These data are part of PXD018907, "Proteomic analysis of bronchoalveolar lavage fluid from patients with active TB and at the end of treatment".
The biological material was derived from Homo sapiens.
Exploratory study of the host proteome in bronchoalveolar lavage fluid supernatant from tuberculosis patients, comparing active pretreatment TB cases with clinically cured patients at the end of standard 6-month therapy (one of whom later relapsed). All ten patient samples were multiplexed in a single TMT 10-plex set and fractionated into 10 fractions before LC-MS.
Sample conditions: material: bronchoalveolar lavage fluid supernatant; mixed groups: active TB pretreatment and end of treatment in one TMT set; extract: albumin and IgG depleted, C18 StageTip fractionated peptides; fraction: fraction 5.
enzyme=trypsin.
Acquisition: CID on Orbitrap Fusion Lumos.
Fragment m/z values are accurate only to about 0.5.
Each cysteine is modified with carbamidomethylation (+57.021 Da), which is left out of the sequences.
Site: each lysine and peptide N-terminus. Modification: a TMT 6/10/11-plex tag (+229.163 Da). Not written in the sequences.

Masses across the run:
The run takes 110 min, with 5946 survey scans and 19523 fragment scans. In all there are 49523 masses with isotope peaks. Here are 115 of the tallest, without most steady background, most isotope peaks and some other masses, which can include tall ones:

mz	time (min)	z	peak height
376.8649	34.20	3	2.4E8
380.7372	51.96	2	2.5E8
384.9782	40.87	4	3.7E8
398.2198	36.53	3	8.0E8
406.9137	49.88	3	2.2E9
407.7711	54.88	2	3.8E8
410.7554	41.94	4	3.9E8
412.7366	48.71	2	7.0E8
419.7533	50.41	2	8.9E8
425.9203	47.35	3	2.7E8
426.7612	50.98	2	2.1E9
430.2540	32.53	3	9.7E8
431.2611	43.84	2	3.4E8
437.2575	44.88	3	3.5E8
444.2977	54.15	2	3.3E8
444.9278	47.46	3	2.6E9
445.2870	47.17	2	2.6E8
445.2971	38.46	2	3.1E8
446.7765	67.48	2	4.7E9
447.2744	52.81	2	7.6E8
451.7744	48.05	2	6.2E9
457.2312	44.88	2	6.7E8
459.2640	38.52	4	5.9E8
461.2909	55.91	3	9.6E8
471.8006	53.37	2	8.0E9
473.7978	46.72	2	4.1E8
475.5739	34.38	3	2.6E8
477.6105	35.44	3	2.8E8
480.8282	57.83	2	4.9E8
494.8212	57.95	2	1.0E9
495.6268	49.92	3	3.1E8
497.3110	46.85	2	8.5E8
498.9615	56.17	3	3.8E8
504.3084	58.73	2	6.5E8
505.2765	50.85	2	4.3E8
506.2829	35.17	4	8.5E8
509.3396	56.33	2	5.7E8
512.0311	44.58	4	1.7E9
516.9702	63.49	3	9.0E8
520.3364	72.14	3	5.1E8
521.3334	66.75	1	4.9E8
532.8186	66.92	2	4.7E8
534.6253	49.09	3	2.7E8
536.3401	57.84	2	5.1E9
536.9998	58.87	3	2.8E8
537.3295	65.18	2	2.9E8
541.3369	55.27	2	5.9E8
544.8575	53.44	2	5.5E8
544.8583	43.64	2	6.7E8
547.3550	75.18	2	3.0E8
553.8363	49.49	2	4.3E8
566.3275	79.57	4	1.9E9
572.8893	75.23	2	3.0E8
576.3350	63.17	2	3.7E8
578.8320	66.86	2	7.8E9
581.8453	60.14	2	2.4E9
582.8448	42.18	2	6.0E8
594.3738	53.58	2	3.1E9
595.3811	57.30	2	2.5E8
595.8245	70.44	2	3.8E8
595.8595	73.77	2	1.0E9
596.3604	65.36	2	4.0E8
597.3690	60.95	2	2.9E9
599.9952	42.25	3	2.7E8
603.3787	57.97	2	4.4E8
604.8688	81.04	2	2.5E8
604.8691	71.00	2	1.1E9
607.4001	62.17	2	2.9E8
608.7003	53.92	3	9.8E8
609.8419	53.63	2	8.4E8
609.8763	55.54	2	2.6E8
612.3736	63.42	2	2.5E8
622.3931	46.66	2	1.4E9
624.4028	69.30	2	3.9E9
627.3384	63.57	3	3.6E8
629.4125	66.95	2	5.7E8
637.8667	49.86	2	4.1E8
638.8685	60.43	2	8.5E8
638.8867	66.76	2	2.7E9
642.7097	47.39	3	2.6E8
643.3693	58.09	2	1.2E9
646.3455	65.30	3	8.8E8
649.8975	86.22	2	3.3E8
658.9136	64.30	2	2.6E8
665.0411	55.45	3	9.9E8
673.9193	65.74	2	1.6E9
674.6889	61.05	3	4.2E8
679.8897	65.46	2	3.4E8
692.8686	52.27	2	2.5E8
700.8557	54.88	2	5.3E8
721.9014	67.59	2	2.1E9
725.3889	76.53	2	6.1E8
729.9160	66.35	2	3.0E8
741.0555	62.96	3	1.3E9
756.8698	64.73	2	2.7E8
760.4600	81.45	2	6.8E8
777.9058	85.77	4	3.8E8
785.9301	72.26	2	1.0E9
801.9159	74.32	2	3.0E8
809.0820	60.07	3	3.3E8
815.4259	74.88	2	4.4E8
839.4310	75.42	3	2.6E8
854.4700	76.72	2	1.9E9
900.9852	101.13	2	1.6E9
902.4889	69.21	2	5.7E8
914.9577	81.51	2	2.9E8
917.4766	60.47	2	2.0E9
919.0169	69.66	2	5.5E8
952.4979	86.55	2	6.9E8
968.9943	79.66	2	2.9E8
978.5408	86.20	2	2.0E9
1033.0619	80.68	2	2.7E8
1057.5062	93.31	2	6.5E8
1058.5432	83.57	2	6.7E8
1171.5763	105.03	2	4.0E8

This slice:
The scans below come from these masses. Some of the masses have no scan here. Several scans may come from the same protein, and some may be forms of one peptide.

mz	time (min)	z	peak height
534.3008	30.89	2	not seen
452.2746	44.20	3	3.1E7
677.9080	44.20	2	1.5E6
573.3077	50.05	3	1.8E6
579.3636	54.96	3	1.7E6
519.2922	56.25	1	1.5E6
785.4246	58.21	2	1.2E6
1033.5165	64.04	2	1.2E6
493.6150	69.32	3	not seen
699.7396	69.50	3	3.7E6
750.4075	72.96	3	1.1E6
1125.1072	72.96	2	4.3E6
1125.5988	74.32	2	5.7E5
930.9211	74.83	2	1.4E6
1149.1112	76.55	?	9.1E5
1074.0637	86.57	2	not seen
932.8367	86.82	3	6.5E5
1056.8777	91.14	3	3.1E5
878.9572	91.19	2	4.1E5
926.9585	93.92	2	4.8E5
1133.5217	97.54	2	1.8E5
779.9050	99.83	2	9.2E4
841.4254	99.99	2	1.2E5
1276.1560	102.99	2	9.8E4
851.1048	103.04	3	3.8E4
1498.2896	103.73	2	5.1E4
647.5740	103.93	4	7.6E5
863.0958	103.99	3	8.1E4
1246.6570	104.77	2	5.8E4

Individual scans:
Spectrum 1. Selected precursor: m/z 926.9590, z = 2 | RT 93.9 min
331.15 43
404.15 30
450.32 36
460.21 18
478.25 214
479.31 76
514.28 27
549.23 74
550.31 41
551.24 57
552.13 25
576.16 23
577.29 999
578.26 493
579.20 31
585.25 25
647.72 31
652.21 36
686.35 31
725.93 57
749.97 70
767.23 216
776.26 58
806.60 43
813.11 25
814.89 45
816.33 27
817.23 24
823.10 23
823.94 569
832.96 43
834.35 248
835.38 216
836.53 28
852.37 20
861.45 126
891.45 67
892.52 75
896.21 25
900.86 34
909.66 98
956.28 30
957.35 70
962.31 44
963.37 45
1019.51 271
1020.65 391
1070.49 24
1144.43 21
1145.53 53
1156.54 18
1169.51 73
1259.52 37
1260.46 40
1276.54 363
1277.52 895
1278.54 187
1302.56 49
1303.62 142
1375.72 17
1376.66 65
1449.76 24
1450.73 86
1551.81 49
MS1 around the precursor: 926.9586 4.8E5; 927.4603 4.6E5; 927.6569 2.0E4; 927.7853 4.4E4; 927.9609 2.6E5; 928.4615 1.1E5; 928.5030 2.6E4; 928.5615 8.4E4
Assignment: TFVPGCQPGEFTLGN [very high, 99%]
From: Neutrophil gelatinase-associated lipocalin (LCN2, P80188)
Assigned peaks: b1+ at 331.15, y4+ at 404.15, a2+ at 450.32, b2-H2O+ at 460.21, b2+ at 478.25, b2+ 13C at 479.31, y5+ at 551.24, y5+ 13C at 552.13, b3+ at 577.29, b3+ 13C at 578.26, y8-H2O+ at 816.33, y8+ at 834.35, b6+ at 891.45, b7+ at 1019.51, a9+ at 1145.53, b9-NH3+ at 1156.54, y12-NH3+ at 1259.52, y12+ at 1276.54, b10+ at 1302.56, b11+ at 1449.76

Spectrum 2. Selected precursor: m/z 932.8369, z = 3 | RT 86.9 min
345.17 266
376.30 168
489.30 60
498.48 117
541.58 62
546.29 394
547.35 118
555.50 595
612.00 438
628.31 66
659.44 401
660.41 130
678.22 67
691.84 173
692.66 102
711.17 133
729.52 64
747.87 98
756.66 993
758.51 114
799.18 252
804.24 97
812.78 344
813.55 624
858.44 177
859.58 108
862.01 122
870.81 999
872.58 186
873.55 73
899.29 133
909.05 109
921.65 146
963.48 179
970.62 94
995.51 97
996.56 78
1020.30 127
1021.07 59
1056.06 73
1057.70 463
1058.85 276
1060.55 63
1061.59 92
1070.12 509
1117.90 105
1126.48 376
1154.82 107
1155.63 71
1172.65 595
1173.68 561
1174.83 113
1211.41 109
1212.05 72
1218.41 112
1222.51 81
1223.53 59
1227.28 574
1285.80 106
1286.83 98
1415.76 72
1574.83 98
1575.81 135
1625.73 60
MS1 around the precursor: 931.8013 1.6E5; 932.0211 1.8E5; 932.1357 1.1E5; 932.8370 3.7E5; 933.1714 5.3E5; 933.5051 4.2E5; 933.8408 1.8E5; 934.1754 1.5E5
Assignment: N(deam)GLLTEHNICEIN(deam)GQNVIGLK [high, 95%]
From: Syntenin-1 (SDCBP, O00560)
Assigned peaks: b1+ at 345.17, y1+ at 376.30, y2+ at 489.30, b7++ at 498.48, y3+ at 546.29, y3+ 13C at 547.35, b8++ at 555.50, b9++ at 612.00, b4+ at 628.31, y4+ at 659.44, y4+ 13C at 660.41, b10++ at 691.84, b5+ at 729.52, b11++ at 756.66, y5+ at 758.51, y19+++ at 799.18, b12++ at 812.78, b6+ at 858.44, b6+ 13C at 859.58, b13++ at 870.81, y6+ at 872.58, y6+ 13C at 873.55, b14++ at 899.29, b7+ at 995.51, b7+ 13C at 996.56, b16++ at 1020.30, y8+ at 1057.70, y8+ 13C at 1058.85, b17-H2O++ at 1060.55, b18++ at 1126.48, b19++ at 1154.82, y9+ at 1172.65, b20++ at 1211.41, b9+ at 1222.51, b9+ 13C at 1223.53, y10+ at 1285.80, y10+ 13C at 1286.83, y12+ at 1574.83

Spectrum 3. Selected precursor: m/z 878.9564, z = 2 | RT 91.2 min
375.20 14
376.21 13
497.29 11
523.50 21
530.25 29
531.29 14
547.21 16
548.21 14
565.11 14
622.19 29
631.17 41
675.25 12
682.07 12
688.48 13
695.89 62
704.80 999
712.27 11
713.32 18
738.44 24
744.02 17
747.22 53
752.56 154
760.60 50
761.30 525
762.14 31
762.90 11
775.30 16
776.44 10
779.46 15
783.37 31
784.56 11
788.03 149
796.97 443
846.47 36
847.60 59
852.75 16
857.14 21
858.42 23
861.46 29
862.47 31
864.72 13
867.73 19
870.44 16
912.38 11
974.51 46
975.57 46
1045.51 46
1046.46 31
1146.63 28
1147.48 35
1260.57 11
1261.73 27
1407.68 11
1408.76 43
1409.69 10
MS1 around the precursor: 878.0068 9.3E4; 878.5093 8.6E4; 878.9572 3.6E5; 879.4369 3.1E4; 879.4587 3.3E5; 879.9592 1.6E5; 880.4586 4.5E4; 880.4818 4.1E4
Assignment: TAQTGSAQATNFIAF [high, 90%]
From: Mucin-4 (MUC4, Q99102)
Assigned peaks: y4+ at 497.29, b3+ at 530.25, b3+ 13C at 531.29, y7+ at 783.37, y7+ 13C at 784.56, b7+ at 846.47, b8+ at 974.51, b9+ at 1045.51, b9+ 13C at 1046.46, b10+ at 1146.63, b11+ at 1260.57, b12+ at 1407.68, y14-H2O+ at 1408.76

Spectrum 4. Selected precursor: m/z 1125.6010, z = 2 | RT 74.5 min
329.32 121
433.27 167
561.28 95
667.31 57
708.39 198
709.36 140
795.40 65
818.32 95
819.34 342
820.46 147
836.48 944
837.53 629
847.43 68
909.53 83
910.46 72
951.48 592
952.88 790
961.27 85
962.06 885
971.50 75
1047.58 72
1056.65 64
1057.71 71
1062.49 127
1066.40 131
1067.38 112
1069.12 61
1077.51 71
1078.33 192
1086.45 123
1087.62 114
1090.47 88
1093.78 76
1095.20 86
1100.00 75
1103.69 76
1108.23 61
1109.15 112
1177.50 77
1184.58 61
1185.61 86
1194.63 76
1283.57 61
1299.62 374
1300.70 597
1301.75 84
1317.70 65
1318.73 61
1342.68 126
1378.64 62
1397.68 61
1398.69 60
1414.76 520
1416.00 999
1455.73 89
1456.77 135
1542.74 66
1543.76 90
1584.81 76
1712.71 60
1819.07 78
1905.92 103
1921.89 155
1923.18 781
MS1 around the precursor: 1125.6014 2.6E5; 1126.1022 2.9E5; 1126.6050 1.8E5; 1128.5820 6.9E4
Assignment: VPLQQNFQDN(deam)QFQGK [very high, 99%]
From: Neutrophil gelatinase-associated lipocalin (LCN2, P80188)
Assigned peaks: b1+ at 329.32, y2+ at 433.27, y3+ at 561.28, b4+ at 667.31, y4+ at 708.39, b5+ at 795.40, y5+ at 836.48, y5+ 13C at 837.53, y12-H2O++ at 847.43, b6+ at 909.53, y6+ at 951.48, y14++ at 961.27, b7+ at 1056.65, y7+ at 1066.40, y7+ 13C at 1067.38, y8-NH3+ at 1177.50, b8+ at 1184.58, y8+ at 1194.63, b9+ at 1299.62, b10-NH3+ at 1397.68, b10-NH3+ 13C at 1398.69, b10+ at 1414.76, y10+ at 1455.73, b11+ at 1542.74, y14+ at 1921.89

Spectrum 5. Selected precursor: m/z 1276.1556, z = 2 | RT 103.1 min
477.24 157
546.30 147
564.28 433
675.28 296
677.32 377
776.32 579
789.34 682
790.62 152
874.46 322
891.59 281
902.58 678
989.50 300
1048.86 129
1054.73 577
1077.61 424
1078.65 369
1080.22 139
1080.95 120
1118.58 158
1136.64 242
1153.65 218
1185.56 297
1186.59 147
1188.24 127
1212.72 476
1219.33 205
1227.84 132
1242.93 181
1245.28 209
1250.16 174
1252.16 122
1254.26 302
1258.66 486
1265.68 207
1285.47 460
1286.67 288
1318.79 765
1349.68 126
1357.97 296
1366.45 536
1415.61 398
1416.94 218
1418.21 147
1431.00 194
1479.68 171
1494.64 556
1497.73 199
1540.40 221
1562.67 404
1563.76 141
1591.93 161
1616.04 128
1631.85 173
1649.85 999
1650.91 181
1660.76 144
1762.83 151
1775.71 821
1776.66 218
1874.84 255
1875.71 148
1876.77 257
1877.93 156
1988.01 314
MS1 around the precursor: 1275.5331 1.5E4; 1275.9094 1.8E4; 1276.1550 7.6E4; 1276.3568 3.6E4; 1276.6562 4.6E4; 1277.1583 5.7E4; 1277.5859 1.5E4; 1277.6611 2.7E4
Assignment: TSQENISFETMYDVLSTK [very high, 99%]
From: Acid ceramidase (ASAH1, Q13510)
Assigned peaks: y2+ at 477.24, b3+ at 546.30, y3+ at 564.28, b4+ at 675.28, y4+ at 677.32, y5+ at 776.32, b5+ at 789.34, a6+ or y6-NH3+ at 874.46, y6+ at 891.59, b6+ at 902.58, b7+ at 989.50, y7+ at 1054.73, b8-H2O+ at 1118.58, b8+ at 1136.64, y8+ at 1185.56, y8+ 13C at 1186.59, b9+ at 1265.68, b10-NH3+ at 1349.68, b10+ at 1366.45, y10+ at 1415.61, b11-H2O+ at 1479.68, b11+ at 1497.73, y11+ at 1562.67, y11+ 13C at 1563.76, y12-H2O+ at 1631.85, y12+ at 1649.85, y12+ 13C at 1650.91, b12+ at 1660.76, y13+ at 1762.83, b13+ at 1775.71, b13+ 13C at 1776.66, b14+ at 1874.84, b14+ 13C at 1875.71, y14+ at 1876.77, y14+ 13C at 1877.93, b15+ at 1988.01

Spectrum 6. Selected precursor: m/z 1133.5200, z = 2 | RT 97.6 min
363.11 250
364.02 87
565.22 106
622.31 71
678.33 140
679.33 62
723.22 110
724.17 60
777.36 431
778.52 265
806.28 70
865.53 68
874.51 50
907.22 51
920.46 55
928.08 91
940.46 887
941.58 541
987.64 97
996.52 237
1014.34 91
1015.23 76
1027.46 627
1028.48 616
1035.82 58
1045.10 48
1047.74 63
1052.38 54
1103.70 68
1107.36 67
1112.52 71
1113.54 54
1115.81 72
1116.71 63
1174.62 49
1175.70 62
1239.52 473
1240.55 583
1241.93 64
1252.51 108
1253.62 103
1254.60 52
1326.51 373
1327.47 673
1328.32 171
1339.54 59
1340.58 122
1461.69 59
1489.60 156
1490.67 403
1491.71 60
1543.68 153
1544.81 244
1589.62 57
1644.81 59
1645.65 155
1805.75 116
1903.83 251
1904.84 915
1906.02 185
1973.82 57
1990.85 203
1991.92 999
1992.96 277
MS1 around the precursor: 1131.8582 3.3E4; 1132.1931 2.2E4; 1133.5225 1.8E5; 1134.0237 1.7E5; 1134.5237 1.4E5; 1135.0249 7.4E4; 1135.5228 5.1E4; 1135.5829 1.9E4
Assignment: GYDLVYSPQSGFTCVSPC [very high, 99%]
From: Mucin-4 (MUC4, Q99102)
Assigned peaks: y3+ at 363.11, y3+ 13C at 364.02, b3+ at 565.22, y5+ at 622.31, b4+ at 678.33, b4+ 13C at 679.33, y6+ at 723.22, y6+ 13C at 724.17, b5+ at 777.36, b5+ 13C at 778.52, b6+ at 940.46, b6+ 13C at 941.58, y9+ at 1014.34, b7+ at 1027.46, y11+ at 1239.52, b9+ at 1252.51, b9+ 13C at 1253.62, y12+ at 1326.51, b10+ at 1339.54, y13+ at 1489.60, b12+ at 1543.68, b13+ at 1644.81, b15+ at 1903.83, b16-NH3+ at 1973.82, b16+ at 1990.85

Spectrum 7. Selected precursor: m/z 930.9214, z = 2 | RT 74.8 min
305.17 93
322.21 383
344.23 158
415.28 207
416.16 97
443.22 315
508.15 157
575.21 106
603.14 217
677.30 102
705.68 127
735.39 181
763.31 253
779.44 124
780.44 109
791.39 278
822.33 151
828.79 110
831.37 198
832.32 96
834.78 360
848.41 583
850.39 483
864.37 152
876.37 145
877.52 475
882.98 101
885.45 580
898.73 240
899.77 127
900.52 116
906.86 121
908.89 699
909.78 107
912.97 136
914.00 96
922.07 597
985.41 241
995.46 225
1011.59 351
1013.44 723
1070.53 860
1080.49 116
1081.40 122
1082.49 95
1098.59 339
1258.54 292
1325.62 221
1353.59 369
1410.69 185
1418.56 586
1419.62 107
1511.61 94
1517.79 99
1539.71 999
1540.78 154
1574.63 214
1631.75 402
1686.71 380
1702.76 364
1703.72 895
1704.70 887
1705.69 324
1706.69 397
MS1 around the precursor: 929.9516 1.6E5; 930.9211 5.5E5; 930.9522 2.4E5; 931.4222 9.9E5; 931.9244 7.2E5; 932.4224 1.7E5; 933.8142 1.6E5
Assignment: GGVCCSYGPWGEFR [very high, 99%]
From: Mucin-4 (MUC4, Q99102)
Assigned peaks: y2-NH3+ at 305.17, y2+ at 322.21, b2+ at 344.23, a3+ at 415.28, b3+ at 443.22, y4+ at 508.15, y5-NH3+ at 677.30, a5+ at 735.39, b5+ at 763.31, y6+ at 791.39, a6+ at 822.33, y7-NH3+ at 831.37, y7+ at 848.41, b6+ at 850.39, p-H2O++ at 922.07, a7+ at 985.41, b7-H2O+ at 995.46, y8+ at 1011.59, b7+ at 1013.44, b8+ at 1070.53, y9-H2O+ at 1080.49, y9-NH3+ at 1081.40, y9-NH3+ 13C at 1082.49, y9+ at 1098.59, y10+ at 1258.54, a10+ at 1325.62, b10+ at 1353.59, b11+ at 1410.69, y11+ at 1418.56, y11+ 13C at 1419.62, b12+ at 1539.71, b12+ 13C at 1540.78, y13+ at 1574.63, b13+ at 1686.71

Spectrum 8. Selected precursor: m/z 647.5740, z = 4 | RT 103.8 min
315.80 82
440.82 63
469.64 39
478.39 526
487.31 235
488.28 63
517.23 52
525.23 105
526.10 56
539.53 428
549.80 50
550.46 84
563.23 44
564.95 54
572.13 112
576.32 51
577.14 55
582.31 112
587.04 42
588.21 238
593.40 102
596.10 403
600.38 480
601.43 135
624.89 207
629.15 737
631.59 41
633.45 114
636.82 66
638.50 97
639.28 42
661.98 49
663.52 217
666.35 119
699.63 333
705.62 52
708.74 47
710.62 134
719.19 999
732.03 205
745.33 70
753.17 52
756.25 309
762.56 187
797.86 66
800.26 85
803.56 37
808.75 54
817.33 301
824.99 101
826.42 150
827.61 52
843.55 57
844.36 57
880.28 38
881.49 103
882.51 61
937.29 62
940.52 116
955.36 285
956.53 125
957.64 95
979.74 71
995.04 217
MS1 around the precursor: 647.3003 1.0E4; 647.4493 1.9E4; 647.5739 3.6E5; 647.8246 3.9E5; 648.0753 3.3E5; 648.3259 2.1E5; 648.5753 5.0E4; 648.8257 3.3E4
Assignment: SLGLPENHIVFPVPIDQCIDG, carrying a calcium ion in place of two protons (+37.947 Da) at an undetermined site [high, 90%]
From: Neutrophil gelatinase-associated lipocalin (LCN2, P80188)
Assigned peaks: b3+ at 487.31, b3+ 13C at 488.28, b8++ at 539.53, b4-H2O+ at 582.31, b9++ at 596.10, b4+ at 600.38, b4+ 13C at 601.43, b11++ at 719.19, y6+ at 745.33, b13++ at 817.33, b6+ at 826.42, b6+ 13C at 827.61, y15++ at 881.49, y8-H2O+ at 937.29, b7+ at 940.52, y8+ at 955.36, y8+ 13C at 956.53, b16++ at 979.74

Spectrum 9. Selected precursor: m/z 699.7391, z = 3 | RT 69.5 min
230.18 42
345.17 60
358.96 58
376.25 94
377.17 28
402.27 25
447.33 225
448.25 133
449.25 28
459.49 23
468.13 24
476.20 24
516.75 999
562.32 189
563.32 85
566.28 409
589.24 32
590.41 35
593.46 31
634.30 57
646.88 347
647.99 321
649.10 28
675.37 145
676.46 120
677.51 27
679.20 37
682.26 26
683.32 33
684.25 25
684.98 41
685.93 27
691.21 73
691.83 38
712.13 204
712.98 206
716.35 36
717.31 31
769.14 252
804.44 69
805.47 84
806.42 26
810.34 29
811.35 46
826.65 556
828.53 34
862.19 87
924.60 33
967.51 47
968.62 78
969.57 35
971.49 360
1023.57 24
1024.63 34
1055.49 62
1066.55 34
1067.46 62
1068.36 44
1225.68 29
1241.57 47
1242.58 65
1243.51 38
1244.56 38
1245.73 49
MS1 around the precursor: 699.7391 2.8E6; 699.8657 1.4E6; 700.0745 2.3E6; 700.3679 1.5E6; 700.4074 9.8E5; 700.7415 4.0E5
Assignment: KESLDVYELDAK [very high, 99%]
From: Acid ceramidase (ASAH1, Q13510)
Assigned peaks: y1+ at 376.25, y1+ 13C at 377.17, b3++ at 402.27, y2+ at 447.33, b5++ at 516.75, y3+ at 562.32, y3+ 13C at 563.32, b6++ at 566.28, y4+ at 675.37, b8++ at 712.13, b2+ at 716.35, y5+ at 804.44, y6+ at 967.51, y7+ at 1066.55

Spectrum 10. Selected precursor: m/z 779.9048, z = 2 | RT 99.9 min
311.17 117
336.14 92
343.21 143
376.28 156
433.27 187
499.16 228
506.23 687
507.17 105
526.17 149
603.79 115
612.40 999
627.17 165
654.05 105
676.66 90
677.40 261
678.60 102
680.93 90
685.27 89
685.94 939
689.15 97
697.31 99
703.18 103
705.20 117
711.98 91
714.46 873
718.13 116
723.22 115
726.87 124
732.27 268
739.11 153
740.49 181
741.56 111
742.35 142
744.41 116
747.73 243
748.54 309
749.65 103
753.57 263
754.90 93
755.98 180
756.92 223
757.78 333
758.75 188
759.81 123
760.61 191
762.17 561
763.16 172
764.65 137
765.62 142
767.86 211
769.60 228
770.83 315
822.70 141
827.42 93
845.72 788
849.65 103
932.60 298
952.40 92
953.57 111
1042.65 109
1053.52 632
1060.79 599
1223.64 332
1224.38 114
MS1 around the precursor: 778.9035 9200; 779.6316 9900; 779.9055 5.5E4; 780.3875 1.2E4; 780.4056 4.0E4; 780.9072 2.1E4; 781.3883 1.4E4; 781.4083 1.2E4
Assignment: LYPELSQYM(ox)GL [very high, 99%]
From: Syntenin-1 (SDCBP, O00560)
Assigned peaks: y3+ at 336.14, b1+ at 343.21, y4+ at 499.16, b2+ at 506.23, b2+ 13C at 507.17, y5+ at 627.17, y6-NH3+ at 697.31, y6+ at 714.46, b4+ at 732.27, p-H2O++ at 770.83, y7+ at 827.42, b5+ at 845.72, b6+ at 932.60, b7-H2O+ at 1042.65, y9+ at 1053.52, b7+ at 1060.79, b8+ at 1223.64

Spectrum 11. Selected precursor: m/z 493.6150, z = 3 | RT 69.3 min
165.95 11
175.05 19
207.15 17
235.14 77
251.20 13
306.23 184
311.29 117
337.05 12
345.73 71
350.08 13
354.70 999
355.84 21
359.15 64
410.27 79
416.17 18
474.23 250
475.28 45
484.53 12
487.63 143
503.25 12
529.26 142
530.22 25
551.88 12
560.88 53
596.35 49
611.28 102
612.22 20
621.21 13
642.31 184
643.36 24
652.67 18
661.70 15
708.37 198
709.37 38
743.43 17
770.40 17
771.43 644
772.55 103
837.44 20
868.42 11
Assignment: WLLEPHDAIR [very high, 99%]
From: Mucin-4 (MUC4, Q99102)
Assigned peaks: y5++ at 306.23, y6-H2O++ at 345.73, y6++ at 354.70, y3+ at 359.15, y7-H2O++ at 410.27, y4+ at 474.23, y4+ 13C at 475.28, p-H2O+++ at 487.63, b2+ at 529.26, b2+ 13C at 530.22, b7++ at 560.88, b8++ at 596.35, y5+ at 611.28, y5+ 13C at 612.22, b3+ at 642.31, b3+ 13C at 643.36, y6+ at 708.37, y6+ 13C at 709.37, b4+ at 771.43, b4+ 13C at 772.55, y7+ at 837.44

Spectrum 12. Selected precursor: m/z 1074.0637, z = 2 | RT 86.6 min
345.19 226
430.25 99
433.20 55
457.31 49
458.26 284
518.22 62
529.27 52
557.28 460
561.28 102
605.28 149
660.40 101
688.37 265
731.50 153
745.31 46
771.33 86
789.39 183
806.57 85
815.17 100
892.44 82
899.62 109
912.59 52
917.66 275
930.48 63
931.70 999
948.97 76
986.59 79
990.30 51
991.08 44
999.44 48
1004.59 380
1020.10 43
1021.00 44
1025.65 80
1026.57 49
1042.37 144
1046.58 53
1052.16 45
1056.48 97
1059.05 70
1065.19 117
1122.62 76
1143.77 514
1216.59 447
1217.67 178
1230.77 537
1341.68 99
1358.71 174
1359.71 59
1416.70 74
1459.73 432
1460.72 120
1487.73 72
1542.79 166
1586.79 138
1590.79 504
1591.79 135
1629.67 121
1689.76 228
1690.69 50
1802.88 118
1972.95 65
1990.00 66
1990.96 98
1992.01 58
Assignment: DIVMTQSPDSLAVSLGER [very high, 99%]
From: Immunoglobulin kappa variable 4-1 (IGKV4-1, P06312)
Assigned peaks: b1+ at 345.19, a2+ at 430.25, b2+ at 458.26, a3+ at 529.27, b3+ at 557.28, y5+ at 561.28, y6+ at 660.40, b4+ at 688.37, y7+ at 731.50, b5-H2O+ at 771.33, b5+ at 789.39, b6-H2O+ at 899.62, b6+ at 917.66, y9+ at 931.70, b7-H2O+ at 986.59, b7+ at 1004.59, y10+ at 1046.58, p-H2O++ at 1065.19, y11+ at 1143.77, b9+ at 1216.59, b9+ 13C at 1217.67, y12+ at 1230.77, y13-NH3+ at 1341.68, y13+ at 1358.71, y13+ 13C at 1359.71, b11+ at 1416.70, y14+ at 1459.73, y14+ 13C at 1460.72, b12+ at 1487.73, b13+ at 1586.79, y15+ at 1590.79, y15+ 13C at 1591.79, y16+ at 1689.76, y16+ 13C at 1690.69, y17+ at 1802.88, b17+ at 1972.95

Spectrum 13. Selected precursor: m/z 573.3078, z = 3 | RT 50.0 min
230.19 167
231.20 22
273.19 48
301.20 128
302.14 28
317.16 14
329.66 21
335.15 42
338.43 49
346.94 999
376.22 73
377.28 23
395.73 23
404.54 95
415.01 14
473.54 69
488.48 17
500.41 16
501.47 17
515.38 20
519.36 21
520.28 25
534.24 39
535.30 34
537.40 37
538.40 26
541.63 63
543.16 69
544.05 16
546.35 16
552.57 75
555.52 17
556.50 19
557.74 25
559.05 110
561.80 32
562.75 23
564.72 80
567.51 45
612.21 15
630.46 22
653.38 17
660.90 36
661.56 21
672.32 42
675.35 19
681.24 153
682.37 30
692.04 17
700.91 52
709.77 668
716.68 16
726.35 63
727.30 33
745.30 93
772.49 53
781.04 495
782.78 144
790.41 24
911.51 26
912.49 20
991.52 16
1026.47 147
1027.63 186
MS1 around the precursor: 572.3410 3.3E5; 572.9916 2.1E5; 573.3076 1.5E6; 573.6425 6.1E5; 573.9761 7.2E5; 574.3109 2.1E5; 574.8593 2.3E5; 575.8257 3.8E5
Assignment: APPWTEDCRK [very high, 99%]
From: Acid ceramidase (ASAH1, Q13510)
Assigned peaks: a1+ at 273.19, b1+ at 301.20, y3++ or y6+++ at 346.94, y1+ at 376.22, y1+ 13C at 377.28, y4++ at 404.54, y2-NH3+ at 515.38, y6++ at 519.36, y8++ at 660.90, b4+ at 681.24, b4+ 13C at 682.37, y9++ at 709.77, y4-NH3+ at 790.41, b6+ at 911.51, b7+ at 1026.47

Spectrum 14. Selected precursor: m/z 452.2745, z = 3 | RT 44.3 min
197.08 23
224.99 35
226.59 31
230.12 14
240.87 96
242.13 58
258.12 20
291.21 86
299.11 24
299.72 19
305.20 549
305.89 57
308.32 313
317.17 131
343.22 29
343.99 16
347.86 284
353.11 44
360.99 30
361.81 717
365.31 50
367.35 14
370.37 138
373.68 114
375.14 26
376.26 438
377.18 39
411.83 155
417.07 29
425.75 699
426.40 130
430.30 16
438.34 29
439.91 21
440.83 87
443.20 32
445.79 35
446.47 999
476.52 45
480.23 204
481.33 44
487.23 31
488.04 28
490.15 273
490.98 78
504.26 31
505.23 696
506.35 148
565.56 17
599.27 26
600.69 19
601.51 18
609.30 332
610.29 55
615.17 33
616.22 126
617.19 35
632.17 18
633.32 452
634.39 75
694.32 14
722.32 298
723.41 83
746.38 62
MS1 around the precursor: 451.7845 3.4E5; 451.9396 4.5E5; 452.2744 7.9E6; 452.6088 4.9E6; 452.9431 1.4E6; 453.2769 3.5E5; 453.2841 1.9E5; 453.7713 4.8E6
Assignment: LHELQEK [high, 85%]
Assigned peaks: b2++ at 240.87, b3++ at 305.20, y3++ at 317.17, b1+ at 343.22, b4++ at 361.81, y4++ at 373.68, y1+ at 376.26, y1+ 13C at 377.18, b5++ at 425.75, y5++ at 438.34, p-H2O+++ at 446.47, b2+ at 480.23, b2+ 13C at 481.33, y2-H2O+ at 487.23, b6++ at 490.15, y2+ at 505.23, y2+ 13C at 506.35, b3+ at 609.30, b3+ 13C at 610.29, y3-NH3+ at 616.22, y3-NH3+ 13C at 617.19, y3+ at 633.32, y3+ 13C at 634.39, b4+ at 722.32, b4+ 13C at 723.41, y4+ at 746.38

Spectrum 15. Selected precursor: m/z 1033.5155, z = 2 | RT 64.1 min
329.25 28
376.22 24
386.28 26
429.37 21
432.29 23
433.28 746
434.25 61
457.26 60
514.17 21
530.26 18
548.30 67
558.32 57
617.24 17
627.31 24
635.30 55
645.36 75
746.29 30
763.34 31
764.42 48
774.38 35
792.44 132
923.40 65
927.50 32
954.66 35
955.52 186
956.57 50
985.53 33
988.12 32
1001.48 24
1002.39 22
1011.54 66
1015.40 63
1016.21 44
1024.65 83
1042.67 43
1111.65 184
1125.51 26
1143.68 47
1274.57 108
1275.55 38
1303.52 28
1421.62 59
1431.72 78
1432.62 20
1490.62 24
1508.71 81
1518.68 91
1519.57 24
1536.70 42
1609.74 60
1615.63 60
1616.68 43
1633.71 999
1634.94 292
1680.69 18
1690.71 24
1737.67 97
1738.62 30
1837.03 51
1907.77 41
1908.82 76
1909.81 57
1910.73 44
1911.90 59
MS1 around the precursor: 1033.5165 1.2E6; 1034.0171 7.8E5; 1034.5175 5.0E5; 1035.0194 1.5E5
Assignment: VGATSFYSTCQSN(deam)GK [very high, 99%]
From: Complement C1s subcomponent (C1S, P09871)
Assigned peaks: b1+ at 329.25, y1+ at 376.22, b2+ at 386.28, a3+ at 429.37, y2+ at 433.28, y2+ 13C at 434.25, b3+ at 457.26, y3+ at 548.30, b4+ at 558.32, b5-H2O+ at 627.31, y4+ at 635.30, b5+ at 645.36, y5+ at 763.34, a6+ at 764.42, b6-H2O+ at 774.38, b6+ at 792.44, y6+ at 923.40, a7+ at 927.50, b7+ at 955.52, b7+ 13C at 956.57, p-H2O++ at 1024.65, b8+ at 1042.67, y8+ at 1111.65, b9-H2O+ at 1125.51, b9+ at 1143.68, y9+ at 1274.57, y9+ 13C at 1275.55, b10+ at 1303.52, y10+ at 1421.62, b11+ at 1431.72, b11+ 13C at 1432.62, y11-H2O+ at 1490.62, y11+ at 1508.71, b12+ at 1518.68, b12+ 13C at 1519.57, y12+ at 1609.74, b13-H2O+ at 1615.63, b13+ at 1633.71, y13+ at 1680.69, b14+ at 1690.71, y14+ at 1737.67, y14+ 13C at 1738.62

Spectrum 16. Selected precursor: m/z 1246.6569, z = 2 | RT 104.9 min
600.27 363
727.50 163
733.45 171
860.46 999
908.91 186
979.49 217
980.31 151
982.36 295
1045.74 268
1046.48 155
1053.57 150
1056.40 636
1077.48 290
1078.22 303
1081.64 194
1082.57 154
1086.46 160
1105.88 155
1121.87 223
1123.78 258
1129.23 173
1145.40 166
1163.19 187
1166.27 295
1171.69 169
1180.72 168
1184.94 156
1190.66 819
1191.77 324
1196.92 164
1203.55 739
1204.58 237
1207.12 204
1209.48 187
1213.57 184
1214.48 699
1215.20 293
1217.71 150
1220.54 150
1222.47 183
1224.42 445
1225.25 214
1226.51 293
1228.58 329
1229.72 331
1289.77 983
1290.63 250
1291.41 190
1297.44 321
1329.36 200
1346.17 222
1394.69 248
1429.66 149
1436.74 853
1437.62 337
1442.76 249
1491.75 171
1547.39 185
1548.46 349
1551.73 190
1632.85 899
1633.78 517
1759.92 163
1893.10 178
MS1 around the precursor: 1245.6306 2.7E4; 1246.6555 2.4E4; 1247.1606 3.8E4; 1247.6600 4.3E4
Against scan 8, this peptide measures about 94.97 Da lighter. Recurring here: scan 8's b4+ and b16++. Shifted by that mass: that scan's y8+ to 860.46 (y7+ here).
Assignment: SLGLPENHIVFPVPIDQCID [high, 90%]
From: Neutrophil gelatinase-associated lipocalin (LCN2, P80188)
Assigned peaks: b4+ at 600.27, y7+ at 860.46, b16++ at 979.49, y9+ at 1056.40, b8+ at 1077.48, b18++ at 1123.78, b9+ at 1190.66, b9+ 13C at 1191.77, y10+ at 1203.55, y10+ 13C at 1204.58, b10+ at 1289.77, b10+ 13C at 1290.63, b11+ at 1436.74, b11+ 13C at 1437.62, b13+ at 1632.85, b13+ 13C at 1633.78

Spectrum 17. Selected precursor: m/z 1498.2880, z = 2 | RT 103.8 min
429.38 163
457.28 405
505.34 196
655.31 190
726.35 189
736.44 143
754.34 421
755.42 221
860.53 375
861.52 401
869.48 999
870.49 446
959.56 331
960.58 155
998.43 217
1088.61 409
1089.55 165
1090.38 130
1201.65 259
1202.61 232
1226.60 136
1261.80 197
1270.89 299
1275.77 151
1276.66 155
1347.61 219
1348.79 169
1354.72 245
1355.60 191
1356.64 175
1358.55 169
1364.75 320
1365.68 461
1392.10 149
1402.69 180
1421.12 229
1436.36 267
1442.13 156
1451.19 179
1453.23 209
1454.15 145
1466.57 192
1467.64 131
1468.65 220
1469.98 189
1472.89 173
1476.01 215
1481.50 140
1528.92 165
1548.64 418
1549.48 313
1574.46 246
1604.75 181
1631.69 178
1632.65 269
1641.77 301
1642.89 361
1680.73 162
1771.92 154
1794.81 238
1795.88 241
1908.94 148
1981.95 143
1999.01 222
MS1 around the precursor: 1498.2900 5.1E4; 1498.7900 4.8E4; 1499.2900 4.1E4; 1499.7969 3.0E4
Assignment: NIPTVN(deam)ENLENYYLEVNQLEK [moderate, 80%]; or NIPTVNENLEN(deam)YYLEVNQLEK [very low, 5%]
Localization is not certain.
From: Lumican (LUM, P51884)
Assigned peaks (best match): a2+ at 429.38, b2+ at 457.28, y2+ at 505.34, b4+ at 655.31, b5-H2O+ at 736.44, b5+ at 754.34, b5+ 13C at 755.42, y5+ at 860.53, b6+ at 869.48, b6+ 13C at 870.49, y6+ at 959.56, y6+ 13C at 960.58, b7+ at 998.43, y7+ at 1088.61, y7+ 13C at 1089.55, y8+ at 1201.65, y8+ 13C at 1202.61, b10+ at 1354.72, b10+ 13C at 1355.60, y9+ at 1364.75, b11+ at 1468.65, b12+ at 1631.69, y11+ at 1641.77, y11+ 13C at 1642.89, b13+ at 1794.81, b13+ 13C at 1795.88

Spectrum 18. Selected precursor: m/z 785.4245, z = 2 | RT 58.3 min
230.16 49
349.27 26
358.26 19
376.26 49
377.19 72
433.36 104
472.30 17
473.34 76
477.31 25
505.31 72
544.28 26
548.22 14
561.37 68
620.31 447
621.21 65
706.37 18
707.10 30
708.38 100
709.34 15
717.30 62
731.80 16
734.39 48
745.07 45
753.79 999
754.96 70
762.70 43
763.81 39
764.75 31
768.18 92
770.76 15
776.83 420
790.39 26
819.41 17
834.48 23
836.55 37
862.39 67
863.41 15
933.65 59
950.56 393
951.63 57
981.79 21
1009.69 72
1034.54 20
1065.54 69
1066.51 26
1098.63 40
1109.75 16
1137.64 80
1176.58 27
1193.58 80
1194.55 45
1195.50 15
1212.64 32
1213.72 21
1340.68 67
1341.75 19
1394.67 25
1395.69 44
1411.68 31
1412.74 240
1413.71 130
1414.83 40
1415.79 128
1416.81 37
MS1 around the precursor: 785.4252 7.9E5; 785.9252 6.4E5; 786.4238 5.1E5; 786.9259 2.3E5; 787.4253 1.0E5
Against scan 4, the neutral mass is about 680.35 Da lighter. The peaks in common include scan 4's y2+, y3+, y4+ and y5+. Moved by the same mass: scan 4's b10+ to 734.39 (b4+ here), b11+ to 862.39 (b5+ here).
Assignment: FQDNQFQGK [very high, 99%]
From: Neutrophil gelatinase-associated lipocalin (LCN2, P80188)
Assigned peaks: a1+ at 349.27, y1-H2O+ at 358.26, y1+ at 376.26, b1+ at 377.19, y2+ at 433.36, a2+ at 477.31, b2+ at 505.31, y3-NH3+ at 544.28, y3+ at 561.37, b3+ at 620.31, b3+ 13C at 621.21, y4+ at 708.38, y4+ 13C at 709.34, b4-NH3+ at 717.30, b4+ at 734.39, p-H2O++ at 776.83, y5-NH3+ at 819.41, a5+ at 834.48, y5+ at 836.55, b5+ at 862.39, b5+ 13C at 863.41, y6+ at 950.56, y6+ 13C at 951.63, y7+ at 1065.54, y7+ 13C at 1066.51, b7+ at 1137.64, y8+ at 1193.58, b8+ at 1194.55, b8+ 13C at 1195.50

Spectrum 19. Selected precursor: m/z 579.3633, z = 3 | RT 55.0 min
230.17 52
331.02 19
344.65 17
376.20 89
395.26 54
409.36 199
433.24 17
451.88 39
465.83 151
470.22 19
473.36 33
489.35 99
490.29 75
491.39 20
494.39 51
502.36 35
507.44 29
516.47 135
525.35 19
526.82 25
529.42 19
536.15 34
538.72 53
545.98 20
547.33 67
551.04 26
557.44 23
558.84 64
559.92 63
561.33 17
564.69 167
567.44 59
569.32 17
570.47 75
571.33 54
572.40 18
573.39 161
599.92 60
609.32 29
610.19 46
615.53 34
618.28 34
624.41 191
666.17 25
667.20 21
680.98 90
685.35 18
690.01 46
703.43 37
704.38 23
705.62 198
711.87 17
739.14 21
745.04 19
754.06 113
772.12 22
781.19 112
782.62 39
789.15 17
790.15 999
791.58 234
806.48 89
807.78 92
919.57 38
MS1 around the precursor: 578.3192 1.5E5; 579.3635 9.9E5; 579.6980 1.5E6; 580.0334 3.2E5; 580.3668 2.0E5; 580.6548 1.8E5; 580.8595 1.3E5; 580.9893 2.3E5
Assignment: TKELTSELK [very high, 99%]
From: Neutrophil gelatinase-associated lipocalin (LCN2, P80188)
Assigned peaks: y1+ at 376.20, b3++ at 409.36, b4++ at 465.83, y2+ at 489.35, b5++ at 516.47, p-H2O+++ at 573.39, y3+ at 618.28, b7++ at 624.41, b8++ at 680.98, y8++ at 703.43, y4+ at 705.62, y5+ at 806.48, y6+ at 919.57

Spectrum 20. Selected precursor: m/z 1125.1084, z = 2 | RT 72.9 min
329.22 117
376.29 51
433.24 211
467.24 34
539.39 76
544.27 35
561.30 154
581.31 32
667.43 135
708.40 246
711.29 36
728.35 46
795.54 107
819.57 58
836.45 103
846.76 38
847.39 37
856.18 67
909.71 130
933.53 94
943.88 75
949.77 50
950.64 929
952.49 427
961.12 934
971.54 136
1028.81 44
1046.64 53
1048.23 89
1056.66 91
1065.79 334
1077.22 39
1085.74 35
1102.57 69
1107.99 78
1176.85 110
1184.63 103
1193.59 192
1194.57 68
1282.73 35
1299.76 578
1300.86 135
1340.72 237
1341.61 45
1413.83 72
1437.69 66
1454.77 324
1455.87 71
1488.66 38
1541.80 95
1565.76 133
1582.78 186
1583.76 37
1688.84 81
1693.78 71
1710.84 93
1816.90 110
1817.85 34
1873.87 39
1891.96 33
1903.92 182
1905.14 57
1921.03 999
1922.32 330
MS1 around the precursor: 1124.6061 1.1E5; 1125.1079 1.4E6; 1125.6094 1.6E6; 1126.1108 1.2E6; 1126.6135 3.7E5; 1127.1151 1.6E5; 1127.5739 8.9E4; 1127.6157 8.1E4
Against scan 4, this peptide measures about 0.99 Da lighter. Shared peaks include that scan's b7+, b8+, b9+, y2+, y3+, y4+, y5+ and y14++.
Assignment: VPLQQNFQDNQFQGK [very high, 99%]
From: Neutrophil gelatinase-associated lipocalin (LCN2, P80188)
Assigned peaks: b1+ at 329.22, y1+ at 376.29, y2+ at 433.24, b3+ at 539.39, y3-NH3+ at 544.27, y3+ at 561.30, b4+ at 667.43, y4+ at 708.40, y10++ at 728.35, b5+ at 795.54, y5-NH3+ at 819.57, y5+ at 836.45, y12++ at 856.18, b6+ at 909.71, y6-NH3+ at 933.53, y6+ at 950.64, y14++ at 961.12, b7+ at 1056.66, y7+ at 1065.79, b8+ at 1184.63, y8+ at 1193.59, y8+ 13C at 1194.57, b9-NH3+ at 1282.73, b9+ at 1299.76, b9+ 13C at 1300.86, y9+ at 1340.72, y9+ 13C at 1341.61, b10+ at 1413.83, y10-NH3+ at 1437.69, y10+ at 1454.77, y10+ 13C at 1455.87, b11+ at 1541.80, y11-NH3+ at 1565.76, y11+ at 1582.78, y11+ 13C at 1583.76, b12+ at 1688.84, y12-NH3+ at 1693.78, y12+ at 1710.84, b13+ at 1816.90, b13+ 13C at 1817.85, b14+ at 1873.87, y14-NH3+ at 1903.92, y14+ at 1921.03

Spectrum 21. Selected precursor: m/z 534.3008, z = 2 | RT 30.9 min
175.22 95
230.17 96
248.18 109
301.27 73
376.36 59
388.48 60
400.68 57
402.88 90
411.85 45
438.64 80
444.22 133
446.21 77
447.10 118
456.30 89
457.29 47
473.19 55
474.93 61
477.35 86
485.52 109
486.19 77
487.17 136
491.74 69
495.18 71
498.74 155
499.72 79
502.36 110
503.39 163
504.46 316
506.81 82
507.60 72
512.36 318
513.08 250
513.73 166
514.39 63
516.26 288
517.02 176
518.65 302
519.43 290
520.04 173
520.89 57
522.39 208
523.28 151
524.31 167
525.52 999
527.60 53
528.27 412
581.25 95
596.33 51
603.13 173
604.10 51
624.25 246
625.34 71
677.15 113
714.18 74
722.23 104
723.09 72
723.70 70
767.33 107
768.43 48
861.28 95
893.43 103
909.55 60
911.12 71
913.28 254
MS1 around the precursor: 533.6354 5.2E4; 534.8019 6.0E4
Assignment: AWHPTAR [high, 90%]
From: Coronin-1C (CORO1C, Q9ULV4) (or a close relative)
Assigned peaks: y1+ at 175.22, b1+ at 301.27, y4+ at 444.22, b2+ at 487.17, p-H2O++ at 525.52, y5+ at 581.25, a3+ at 596.33, b3+ at 624.25, b3+ 13C at 625.34, y6+ at 767.33, y6+ 13C at 768.43, b6+ at 893.43

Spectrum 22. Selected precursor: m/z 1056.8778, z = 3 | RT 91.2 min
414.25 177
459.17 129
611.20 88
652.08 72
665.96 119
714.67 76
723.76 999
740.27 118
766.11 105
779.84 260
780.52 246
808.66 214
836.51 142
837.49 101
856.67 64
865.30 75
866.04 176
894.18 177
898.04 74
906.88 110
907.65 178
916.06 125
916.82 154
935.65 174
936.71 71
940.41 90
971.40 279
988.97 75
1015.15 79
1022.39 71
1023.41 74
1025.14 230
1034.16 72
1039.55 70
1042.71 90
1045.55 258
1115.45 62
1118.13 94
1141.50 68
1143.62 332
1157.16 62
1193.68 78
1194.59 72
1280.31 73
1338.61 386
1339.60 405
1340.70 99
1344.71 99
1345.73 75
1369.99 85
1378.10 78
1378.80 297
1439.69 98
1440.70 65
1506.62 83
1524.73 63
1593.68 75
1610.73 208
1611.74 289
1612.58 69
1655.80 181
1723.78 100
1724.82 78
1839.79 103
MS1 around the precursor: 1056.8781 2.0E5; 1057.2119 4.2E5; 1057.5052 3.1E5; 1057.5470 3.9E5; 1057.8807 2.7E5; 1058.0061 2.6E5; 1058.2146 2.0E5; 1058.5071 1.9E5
Assignment: AIPLVLVSGNHDIGNTPTAETVEEFCR [very high, 99%]
From: Serine/threonine-protein phosphatase CPPED1 (CPPED1, Q9BRF8)
Assigned peaks: b2+ at 414.25, y4+ at 611.20, b11++ at 665.96, b12++ at 723.76, y5+ at 740.27, b13++ at 779.84, b14++ at 808.66, b6+ at 836.51, b15-H2O++ at 856.67, a7+ or b16-NH3++ at 907.65, b16++ at 916.06, b7+ at 935.65, b7+ 13C at 936.71, y7+ at 940.41, b18++ at 1015.15, y18++ at 1045.55, b20++ at 1115.45, b10+ at 1193.68, b10+ 13C at 1194.59, y11+ at 1338.61, y11+ 13C at 1339.60, y25++ at 1378.10, y12+ at 1439.69, y12+ 13C at 1440.70, y14-NH3+ at 1593.68, y14+ at 1610.73, y15+ at 1723.78, y15+ 13C at 1724.82

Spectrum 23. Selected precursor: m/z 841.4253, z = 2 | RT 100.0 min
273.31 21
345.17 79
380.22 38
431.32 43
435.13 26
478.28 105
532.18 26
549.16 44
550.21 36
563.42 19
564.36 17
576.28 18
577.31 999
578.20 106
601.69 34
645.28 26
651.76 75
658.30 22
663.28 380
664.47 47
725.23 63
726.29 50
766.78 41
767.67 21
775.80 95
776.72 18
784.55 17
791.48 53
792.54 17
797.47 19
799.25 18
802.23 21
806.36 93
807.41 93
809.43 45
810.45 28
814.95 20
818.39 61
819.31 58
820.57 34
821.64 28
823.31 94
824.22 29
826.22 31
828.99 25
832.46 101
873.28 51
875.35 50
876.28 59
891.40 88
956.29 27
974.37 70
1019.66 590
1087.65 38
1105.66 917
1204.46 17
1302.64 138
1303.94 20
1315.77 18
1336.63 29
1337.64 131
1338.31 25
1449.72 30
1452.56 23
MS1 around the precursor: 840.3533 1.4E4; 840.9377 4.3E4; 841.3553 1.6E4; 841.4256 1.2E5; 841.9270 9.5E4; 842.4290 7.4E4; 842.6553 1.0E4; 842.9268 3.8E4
Relative to scan 1, this peptide measures about 171.07 Da lighter. Shared peaks include scan 1's b2+, b3+, b6+, b7+, b10+ and b11+. Moved by the same mass: that scan's y5+ to 380.22 (y3+ here), y8+ to 663.28 (y6+ here), y12+ to 1105.66 (y10+ here).
Assignment: TFVPGCQPGEFTL [very high, 99%]
From: Neutrophil gelatinase-associated lipocalin (LCN2, P80188)
Assigned peaks: y3+ at 380.22, b2+ at 478.28, b3+ at 577.31, b3+ 13C at 578.20, y6-H2O+ at 645.28, y6+ at 663.28, y6+ 13C at 664.47, y7+ at 791.48, y7+ 13C at 792.54, p-H2O++ at 832.46, b6+ at 891.40, b7+ at 1019.66, y10+ at 1105.66, b10+ at 1302.64, b11+ at 1449.72

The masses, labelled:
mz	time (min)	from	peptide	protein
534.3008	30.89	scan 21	AWHPTAR	CORO1C (or a close relative)
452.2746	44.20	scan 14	LHELQEK	-
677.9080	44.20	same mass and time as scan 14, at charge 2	LHELQEK	-
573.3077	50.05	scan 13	APPWTEDCRK	ASAH1
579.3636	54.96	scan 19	TKELTSELK	LCN2
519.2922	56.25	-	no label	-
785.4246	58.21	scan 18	FQDNQFQGK	LCN2
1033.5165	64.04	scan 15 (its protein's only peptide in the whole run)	VGATSFYSTCQSN(deam)GK	C1S (rests on one peptide)
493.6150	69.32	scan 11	WLLEPHDAIR	MUC4
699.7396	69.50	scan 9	KESLDVYELDAK	ASAH1
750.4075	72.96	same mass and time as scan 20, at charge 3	VPLQQNFQDNQFQGK	LCN2
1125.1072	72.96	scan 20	VPLQQNFQDNQFQGK	LCN2
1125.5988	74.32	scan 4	VPLQQNFQDN(deam)QFQGK	LCN2
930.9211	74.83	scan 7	GGVCCSYGPWGEFR	MUC4
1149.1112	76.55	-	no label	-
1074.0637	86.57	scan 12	DIVMTQSPDSLAVSLGER	IGKV4-1
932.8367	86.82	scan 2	N(deam)GLLTEHNICEIN(deam)GQNVIGLK	SDCBP
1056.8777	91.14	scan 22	AIPLVLVSGNHDIGNTPTAETVEEFCR	CPPED1
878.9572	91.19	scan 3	TAQTGSAQATNFIAF	MUC4
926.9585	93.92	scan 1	TFVPGCQPGEFTLGN	LCN2
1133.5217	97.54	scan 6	GYDLVYSPQSGFTCVSPC	MUC4
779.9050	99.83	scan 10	LYPELSQYM(ox)GL	SDCBP
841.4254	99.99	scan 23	TFVPGCQPGEFTL	LCN2
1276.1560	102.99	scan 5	TSQENISFETMYDVLSTK	ASAH1
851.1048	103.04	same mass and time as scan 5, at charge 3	TSQENISFETMYDVLSTK	ASAH1
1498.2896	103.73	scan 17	NIPTVN(deam)ENLENYYLEVNQLEK (site uncertain)	LUM
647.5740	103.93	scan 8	SLGLPENHIVFPVPIDQCIDG and a calcium ion in place of two protons (+37.947 Da), position not fixed by the fragments	LCN2
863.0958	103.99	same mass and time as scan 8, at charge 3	SLGLPENHIVFPVPIDQCIDG and a calcium ion in place of two protons (+37.947 Da), position not fixed by the fragments	LCN2
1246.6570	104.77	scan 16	SLGLPENHIVFPVPIDQCID	LCN2

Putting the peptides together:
- Scans 1, 4, 8, 16, 18, 19, 20 and 23: 7 peptides of Neutrophil gelatinase-associated lipocalin (LCN2, P80188). These scans cover residues 36-50, 102-116, 161-169 and 178-198 of its 198 residues.
- Scans 2 and 10: 2 peptides of Syntenin-1 (SDCBP, O00560). These scans cover residues 49-59 and 230-250 of its 298 residues.
- Scans 3, 6, 7 and 11: 4 peptides of Mucin-4 (MUC4, Q99102). These scans cover residues 4617-4630, 4724-4738, 4754-4763 and 5307-5324 of its 5412 residues.
- Scans 5, 9 and 13: 3 peptides of Acid ceramidase (ASAH1, Q13510). These scans cover residues 24-33, 299-310 and 344-361 of its 395 residues.